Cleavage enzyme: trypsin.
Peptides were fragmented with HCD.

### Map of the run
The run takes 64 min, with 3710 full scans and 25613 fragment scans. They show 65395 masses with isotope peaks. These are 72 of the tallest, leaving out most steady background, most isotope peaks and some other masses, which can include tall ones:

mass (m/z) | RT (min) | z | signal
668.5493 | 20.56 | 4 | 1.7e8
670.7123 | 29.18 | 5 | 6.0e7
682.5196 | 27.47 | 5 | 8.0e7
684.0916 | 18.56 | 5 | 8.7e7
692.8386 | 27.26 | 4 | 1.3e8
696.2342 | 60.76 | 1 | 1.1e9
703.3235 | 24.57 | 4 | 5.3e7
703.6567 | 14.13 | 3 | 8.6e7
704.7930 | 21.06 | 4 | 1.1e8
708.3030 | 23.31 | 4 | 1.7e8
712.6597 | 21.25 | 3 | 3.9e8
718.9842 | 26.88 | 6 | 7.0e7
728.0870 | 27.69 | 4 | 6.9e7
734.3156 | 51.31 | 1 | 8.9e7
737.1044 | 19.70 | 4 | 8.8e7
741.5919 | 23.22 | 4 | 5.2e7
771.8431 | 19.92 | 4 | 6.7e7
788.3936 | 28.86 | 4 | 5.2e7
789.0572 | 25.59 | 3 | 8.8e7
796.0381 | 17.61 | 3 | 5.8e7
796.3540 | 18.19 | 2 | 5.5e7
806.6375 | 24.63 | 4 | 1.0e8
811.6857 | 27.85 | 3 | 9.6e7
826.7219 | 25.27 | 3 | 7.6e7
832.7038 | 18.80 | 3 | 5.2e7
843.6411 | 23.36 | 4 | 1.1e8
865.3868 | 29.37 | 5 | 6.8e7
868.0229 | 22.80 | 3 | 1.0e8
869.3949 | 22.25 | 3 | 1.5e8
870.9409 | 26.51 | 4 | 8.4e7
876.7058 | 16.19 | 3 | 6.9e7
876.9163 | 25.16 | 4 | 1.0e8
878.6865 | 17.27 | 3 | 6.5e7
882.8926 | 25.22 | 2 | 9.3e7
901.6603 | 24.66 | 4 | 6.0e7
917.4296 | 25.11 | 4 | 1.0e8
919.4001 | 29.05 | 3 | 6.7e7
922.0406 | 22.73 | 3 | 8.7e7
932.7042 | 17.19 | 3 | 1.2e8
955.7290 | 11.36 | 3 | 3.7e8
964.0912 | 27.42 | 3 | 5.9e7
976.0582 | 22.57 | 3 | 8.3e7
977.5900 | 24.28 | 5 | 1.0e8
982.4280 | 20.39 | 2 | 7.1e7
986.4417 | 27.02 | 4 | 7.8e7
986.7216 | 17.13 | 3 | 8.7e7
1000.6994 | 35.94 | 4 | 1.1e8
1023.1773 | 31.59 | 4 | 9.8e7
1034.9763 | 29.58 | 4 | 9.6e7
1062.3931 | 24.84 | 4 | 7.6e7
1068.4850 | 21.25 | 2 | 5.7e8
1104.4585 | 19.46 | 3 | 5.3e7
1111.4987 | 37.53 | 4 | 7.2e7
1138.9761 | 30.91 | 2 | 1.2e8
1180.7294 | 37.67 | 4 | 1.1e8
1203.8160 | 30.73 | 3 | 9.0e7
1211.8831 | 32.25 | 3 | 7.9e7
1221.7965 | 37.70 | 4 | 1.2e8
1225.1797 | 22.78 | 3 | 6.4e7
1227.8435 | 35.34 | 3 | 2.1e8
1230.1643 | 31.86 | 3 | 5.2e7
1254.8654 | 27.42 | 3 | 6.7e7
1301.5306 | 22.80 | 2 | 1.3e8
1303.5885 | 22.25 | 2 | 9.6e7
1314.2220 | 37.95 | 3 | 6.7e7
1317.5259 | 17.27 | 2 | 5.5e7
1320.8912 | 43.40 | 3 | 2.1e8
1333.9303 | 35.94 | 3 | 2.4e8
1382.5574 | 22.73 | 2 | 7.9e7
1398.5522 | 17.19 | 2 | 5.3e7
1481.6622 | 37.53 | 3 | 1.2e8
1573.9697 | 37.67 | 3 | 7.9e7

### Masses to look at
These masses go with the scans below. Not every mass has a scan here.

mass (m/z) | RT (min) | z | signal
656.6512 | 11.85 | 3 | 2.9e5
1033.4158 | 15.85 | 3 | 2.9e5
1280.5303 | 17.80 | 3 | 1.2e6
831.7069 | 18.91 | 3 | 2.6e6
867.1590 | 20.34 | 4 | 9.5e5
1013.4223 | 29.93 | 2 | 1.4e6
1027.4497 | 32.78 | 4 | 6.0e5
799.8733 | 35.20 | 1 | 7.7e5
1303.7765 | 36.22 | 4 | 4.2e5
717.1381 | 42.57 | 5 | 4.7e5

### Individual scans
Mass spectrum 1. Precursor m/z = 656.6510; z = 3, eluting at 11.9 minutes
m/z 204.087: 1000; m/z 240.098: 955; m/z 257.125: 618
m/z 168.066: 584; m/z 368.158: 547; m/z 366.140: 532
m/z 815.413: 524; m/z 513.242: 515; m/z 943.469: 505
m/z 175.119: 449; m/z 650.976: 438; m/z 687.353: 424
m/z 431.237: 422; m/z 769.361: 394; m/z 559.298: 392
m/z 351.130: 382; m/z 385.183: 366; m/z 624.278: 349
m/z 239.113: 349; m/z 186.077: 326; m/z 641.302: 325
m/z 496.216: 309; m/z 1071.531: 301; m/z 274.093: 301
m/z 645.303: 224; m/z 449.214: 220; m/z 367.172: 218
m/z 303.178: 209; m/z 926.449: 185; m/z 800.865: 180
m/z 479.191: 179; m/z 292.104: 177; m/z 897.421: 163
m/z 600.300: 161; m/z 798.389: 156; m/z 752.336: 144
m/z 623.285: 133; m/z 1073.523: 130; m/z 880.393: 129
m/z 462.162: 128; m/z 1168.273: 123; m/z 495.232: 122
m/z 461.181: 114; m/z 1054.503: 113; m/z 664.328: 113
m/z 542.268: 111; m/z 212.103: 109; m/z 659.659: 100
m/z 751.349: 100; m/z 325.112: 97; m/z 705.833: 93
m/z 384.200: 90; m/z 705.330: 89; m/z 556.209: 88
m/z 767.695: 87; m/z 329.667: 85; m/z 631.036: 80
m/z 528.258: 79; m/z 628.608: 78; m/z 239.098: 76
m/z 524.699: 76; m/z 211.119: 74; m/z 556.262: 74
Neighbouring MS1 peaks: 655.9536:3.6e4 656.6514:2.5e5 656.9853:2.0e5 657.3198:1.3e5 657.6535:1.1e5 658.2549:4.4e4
Annotation:
ion	m/z
y1 +R	175.119
y2 +Q	303.178
y3 +Q	431.237
y4 +Q	559.298
y5 +Q	687.353
y6 +Q	815.413
y7 +Q	943.469
y8 +Q	1071.531
y9++ +Q	600.300
y10++ +Q	664.328
b2 +QQ	257.125
b3 +Q	385.183
b4 +Q	513.242
b5 +Q	641.302
b6 +Q	769.361
b7 +Q	897.421
y4-NH3	542.268
y6-NH3	798.389
y7-NH3	926.449
y8-NH3	1054.503
b2-H2O	239.113
b2-NH3	240.098
b3-H2O	367.172
b3-NH3	368.158
b4-H2O	495.232
b4-NH3	496.216
b5-H2O	623.285
b5-NH3	624.278
b6-H2O	751.349
b6-NH3	752.336
b7-NH3	880.393
precursor-NH3+++	650.976
Top candidate: QQQQQQQQQQQQQQR (prob. 99%)

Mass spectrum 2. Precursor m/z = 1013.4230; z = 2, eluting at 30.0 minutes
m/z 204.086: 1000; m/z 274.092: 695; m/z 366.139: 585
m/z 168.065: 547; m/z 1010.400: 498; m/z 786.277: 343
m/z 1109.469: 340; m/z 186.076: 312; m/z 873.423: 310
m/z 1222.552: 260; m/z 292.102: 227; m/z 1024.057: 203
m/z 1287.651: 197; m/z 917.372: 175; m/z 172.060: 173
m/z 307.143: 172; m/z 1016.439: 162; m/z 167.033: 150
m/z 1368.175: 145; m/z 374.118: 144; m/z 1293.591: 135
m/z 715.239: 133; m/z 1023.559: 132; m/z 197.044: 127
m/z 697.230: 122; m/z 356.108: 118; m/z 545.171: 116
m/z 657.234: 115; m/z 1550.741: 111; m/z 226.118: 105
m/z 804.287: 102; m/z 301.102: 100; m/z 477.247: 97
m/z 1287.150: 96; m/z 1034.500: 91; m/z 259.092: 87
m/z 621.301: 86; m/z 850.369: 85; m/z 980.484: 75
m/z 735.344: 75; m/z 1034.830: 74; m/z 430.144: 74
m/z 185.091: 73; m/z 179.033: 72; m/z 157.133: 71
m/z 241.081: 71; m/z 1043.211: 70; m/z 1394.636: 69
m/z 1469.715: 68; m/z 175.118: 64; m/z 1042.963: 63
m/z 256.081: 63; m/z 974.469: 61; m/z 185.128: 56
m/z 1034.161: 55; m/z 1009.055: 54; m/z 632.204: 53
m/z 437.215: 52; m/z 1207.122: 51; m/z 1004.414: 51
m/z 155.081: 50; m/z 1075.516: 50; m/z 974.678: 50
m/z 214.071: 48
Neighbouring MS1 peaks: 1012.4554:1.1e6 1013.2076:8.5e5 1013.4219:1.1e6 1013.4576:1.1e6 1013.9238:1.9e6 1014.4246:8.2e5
Annotation:
ion	m/z
y2 +C(cam)K	307.143
y4 +GL	477.247
y6 +GS	621.301
y7 +N	735.344
y8 +D	850.369
y9 +C(cam)	1010.400
y10 +V	1109.469
y11 +L	1222.552
y12 +A	1293.591
y13 +T	1394.636
b1 +(ac)-E	172.060
b2 +E	301.102
b3 +E	430.144
b4 +D	545.171
b5 +S	632.204
b7 +TA	804.287
b8 +L	917.372
b9 +V	1016.439
b6-H2O	715.239
b7-H2O	786.277
precursor-H2O++	1004.414
EED-H2O internal	356.108
EED internal	374.118
Top candidate: (ac)-EEEDSTALVC(cam)DNGSGLC(cam)K (prob. 99%)

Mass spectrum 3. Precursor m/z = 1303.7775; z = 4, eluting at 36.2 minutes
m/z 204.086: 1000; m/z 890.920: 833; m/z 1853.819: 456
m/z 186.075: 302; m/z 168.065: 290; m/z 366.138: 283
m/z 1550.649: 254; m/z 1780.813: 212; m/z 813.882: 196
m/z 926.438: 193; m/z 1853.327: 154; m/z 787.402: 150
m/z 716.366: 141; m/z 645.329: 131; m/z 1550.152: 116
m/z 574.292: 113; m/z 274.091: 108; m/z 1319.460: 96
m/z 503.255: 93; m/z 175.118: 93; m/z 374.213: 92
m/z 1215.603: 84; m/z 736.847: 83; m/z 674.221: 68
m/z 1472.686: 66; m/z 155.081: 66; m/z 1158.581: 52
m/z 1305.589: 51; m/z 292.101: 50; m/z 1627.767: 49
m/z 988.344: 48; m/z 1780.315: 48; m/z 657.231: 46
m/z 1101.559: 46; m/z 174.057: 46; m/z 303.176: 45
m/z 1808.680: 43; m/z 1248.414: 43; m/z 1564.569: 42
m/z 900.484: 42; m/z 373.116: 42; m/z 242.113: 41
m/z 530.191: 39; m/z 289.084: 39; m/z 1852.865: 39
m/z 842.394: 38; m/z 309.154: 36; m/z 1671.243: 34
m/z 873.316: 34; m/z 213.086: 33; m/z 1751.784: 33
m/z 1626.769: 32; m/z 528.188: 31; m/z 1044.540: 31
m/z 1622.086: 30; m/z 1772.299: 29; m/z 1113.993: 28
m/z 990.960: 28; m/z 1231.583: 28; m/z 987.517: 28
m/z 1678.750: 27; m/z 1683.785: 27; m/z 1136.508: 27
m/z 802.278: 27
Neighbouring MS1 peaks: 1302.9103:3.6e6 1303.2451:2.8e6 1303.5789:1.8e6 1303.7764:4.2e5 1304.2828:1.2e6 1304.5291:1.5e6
Annotation: -
Top candidate: none found

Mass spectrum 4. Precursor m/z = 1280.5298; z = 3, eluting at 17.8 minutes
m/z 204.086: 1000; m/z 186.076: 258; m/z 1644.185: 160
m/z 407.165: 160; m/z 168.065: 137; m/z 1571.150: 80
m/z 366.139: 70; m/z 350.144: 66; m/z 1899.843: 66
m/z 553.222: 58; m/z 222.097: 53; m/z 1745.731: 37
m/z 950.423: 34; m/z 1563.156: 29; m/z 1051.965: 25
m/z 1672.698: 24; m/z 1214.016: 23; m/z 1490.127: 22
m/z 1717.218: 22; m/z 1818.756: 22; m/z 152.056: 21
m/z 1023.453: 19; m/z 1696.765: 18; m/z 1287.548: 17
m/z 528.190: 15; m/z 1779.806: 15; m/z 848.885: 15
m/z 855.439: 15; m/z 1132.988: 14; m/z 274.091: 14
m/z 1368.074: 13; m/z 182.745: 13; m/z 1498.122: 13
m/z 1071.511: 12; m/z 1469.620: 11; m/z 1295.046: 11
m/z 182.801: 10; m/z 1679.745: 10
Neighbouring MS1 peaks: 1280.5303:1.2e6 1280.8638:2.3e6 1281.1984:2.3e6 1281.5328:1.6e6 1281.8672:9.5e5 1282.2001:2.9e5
Annotation: -
Top candidate: no peptide assigned

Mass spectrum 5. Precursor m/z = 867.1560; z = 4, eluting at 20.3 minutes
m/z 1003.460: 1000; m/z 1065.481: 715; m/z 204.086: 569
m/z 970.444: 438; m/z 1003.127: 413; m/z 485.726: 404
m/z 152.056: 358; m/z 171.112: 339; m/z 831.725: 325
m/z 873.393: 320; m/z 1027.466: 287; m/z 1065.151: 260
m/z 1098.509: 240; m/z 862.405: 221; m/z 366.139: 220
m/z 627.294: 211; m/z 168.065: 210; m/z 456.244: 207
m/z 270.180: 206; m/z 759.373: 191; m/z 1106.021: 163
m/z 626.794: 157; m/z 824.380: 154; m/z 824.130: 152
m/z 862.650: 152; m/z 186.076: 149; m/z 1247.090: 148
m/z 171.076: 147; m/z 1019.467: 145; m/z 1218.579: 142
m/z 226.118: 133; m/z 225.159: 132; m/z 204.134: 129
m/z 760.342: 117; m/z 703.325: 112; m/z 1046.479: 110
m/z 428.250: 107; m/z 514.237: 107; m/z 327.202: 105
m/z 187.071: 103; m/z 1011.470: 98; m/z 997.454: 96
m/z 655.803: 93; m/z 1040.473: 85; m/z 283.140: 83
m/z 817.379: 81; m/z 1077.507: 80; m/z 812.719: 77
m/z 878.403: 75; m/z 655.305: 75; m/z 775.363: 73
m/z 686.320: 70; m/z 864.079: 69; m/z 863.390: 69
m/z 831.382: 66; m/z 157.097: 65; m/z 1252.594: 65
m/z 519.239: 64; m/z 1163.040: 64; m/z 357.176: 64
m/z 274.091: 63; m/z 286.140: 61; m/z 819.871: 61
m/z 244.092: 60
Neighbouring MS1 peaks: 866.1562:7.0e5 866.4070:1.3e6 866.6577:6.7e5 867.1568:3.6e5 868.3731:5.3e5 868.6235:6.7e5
Annotation: -
Top candidate: unknown

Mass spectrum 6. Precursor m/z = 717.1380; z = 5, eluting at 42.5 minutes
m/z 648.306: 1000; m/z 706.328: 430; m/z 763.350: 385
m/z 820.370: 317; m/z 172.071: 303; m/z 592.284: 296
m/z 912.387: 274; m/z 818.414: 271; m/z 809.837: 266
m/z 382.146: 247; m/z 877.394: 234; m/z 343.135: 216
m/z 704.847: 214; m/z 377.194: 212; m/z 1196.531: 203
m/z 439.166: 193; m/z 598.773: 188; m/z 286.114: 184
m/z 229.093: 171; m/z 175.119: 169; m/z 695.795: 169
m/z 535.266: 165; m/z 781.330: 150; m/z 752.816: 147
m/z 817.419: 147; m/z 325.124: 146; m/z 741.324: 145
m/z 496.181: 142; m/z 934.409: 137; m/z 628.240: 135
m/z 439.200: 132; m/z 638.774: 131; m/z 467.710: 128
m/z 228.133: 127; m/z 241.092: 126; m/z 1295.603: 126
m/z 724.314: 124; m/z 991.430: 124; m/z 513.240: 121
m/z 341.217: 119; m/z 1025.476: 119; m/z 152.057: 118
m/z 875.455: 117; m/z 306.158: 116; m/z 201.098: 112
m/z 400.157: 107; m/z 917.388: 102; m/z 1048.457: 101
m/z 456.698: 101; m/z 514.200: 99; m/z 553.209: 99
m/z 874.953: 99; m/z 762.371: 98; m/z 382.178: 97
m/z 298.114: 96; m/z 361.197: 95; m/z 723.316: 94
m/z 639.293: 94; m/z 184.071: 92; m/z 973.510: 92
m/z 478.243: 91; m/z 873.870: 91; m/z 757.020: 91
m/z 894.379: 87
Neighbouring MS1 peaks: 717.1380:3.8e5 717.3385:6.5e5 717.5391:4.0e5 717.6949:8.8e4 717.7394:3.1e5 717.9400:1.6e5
Annotation: -
Top candidate: no reliable match

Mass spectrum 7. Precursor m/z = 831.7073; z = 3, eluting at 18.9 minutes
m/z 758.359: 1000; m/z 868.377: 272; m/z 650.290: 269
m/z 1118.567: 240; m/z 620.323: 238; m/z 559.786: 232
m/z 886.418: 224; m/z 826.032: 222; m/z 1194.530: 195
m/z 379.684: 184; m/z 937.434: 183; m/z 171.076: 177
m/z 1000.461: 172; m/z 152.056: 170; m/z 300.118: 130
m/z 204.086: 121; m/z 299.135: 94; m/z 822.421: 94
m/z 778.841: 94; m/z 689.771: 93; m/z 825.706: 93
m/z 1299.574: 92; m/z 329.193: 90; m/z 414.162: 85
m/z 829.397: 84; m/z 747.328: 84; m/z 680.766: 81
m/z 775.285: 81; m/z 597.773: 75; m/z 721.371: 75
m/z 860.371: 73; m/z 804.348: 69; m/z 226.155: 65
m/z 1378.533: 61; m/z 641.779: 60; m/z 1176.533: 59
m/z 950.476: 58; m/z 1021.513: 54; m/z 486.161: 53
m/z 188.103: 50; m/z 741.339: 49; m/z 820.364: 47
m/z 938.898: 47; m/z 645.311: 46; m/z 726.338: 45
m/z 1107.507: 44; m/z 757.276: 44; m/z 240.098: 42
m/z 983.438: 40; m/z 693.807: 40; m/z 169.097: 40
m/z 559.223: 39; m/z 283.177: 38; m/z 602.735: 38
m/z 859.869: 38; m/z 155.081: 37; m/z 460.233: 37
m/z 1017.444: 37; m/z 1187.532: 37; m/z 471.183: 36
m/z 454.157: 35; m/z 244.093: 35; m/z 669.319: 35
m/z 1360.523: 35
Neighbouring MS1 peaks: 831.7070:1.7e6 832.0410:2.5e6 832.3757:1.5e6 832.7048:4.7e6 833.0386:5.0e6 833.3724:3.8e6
Annotation:
ion	m/z
y12	1299.574
y12++	650.290
y13++ +S	693.807
b10	1107.507
b11 +S	1194.530
b11++	597.773
b16++	860.371
y12-NH3++	641.779
b11-H2O	1176.533
precursor-H2O+++	825.706
precursor-NH3+++	826.032
Top candidate: GTPHSHQPQHSDHDASNSGMLPR (prob. 60%)
Likely interfering peptide: GC(cam)HMTSTPGSTSSSPAQTTPSTTSK/3 at m/z 832.70, with b4 486.161, y6 620.323, y7 721.371, b7 775.285, y8 822.421, y9 950.476, y10 1021.513, y11 1118.567, b14 1378.533

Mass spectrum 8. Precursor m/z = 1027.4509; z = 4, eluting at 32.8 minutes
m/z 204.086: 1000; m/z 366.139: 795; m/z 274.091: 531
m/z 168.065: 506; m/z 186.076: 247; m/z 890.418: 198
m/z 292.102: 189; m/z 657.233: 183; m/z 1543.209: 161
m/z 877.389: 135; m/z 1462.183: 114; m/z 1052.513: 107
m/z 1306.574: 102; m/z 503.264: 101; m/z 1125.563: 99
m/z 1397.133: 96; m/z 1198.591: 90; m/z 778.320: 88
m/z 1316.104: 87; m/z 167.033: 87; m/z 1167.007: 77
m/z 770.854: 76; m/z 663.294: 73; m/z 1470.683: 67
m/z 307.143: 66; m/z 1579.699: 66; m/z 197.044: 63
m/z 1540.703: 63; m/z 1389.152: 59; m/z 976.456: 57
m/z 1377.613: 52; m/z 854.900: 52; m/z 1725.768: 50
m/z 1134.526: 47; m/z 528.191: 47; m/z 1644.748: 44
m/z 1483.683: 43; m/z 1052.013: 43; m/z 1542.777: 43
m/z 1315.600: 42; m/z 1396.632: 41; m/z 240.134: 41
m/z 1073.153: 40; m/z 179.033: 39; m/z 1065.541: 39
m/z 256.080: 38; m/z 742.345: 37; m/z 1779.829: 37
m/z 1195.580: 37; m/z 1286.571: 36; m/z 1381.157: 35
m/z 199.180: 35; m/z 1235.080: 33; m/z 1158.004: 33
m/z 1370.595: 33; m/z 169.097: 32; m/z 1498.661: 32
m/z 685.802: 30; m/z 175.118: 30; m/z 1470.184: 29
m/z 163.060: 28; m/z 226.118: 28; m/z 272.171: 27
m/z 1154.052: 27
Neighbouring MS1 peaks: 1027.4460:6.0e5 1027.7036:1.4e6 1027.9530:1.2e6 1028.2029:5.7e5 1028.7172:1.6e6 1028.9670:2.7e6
Annotation: -
Top candidate: not identified

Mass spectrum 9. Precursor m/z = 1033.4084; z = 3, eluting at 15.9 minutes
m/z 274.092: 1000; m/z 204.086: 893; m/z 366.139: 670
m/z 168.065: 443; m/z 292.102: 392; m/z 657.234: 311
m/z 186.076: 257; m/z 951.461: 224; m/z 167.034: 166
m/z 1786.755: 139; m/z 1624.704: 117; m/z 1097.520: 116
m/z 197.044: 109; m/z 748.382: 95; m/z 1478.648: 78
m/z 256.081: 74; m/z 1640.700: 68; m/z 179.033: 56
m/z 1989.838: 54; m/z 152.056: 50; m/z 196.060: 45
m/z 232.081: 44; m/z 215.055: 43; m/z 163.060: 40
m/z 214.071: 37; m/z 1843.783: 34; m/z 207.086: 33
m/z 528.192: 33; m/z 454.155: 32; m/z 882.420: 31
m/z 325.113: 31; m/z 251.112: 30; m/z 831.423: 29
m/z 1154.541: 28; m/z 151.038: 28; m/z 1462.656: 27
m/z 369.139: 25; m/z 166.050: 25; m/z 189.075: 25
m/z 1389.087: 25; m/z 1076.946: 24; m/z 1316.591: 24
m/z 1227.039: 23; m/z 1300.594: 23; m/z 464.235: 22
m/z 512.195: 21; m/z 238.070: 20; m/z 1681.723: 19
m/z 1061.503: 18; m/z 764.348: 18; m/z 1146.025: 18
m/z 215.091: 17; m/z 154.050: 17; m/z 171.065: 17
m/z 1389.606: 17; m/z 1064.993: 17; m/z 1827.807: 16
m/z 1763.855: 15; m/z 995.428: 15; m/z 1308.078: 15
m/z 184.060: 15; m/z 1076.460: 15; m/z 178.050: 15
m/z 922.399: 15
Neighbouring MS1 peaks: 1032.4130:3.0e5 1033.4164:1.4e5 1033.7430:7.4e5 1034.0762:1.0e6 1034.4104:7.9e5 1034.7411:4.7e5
Annotation: -
Top candidate: no reliable match

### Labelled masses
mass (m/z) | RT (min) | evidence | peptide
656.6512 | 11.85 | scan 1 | QQQQQQQQQQQQQQR
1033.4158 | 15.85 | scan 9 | unassigned
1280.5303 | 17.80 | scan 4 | unassigned
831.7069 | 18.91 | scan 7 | GTPHSHQPQHSDHDASNSGMLPR (uncertain)
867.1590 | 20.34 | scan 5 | unassigned
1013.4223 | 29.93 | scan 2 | (ac)-EEEDSTALVC(cam)DNGSGLC(cam)K
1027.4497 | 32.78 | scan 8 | unassigned
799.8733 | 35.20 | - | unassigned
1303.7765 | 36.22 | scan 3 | unassigned
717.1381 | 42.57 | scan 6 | unassigned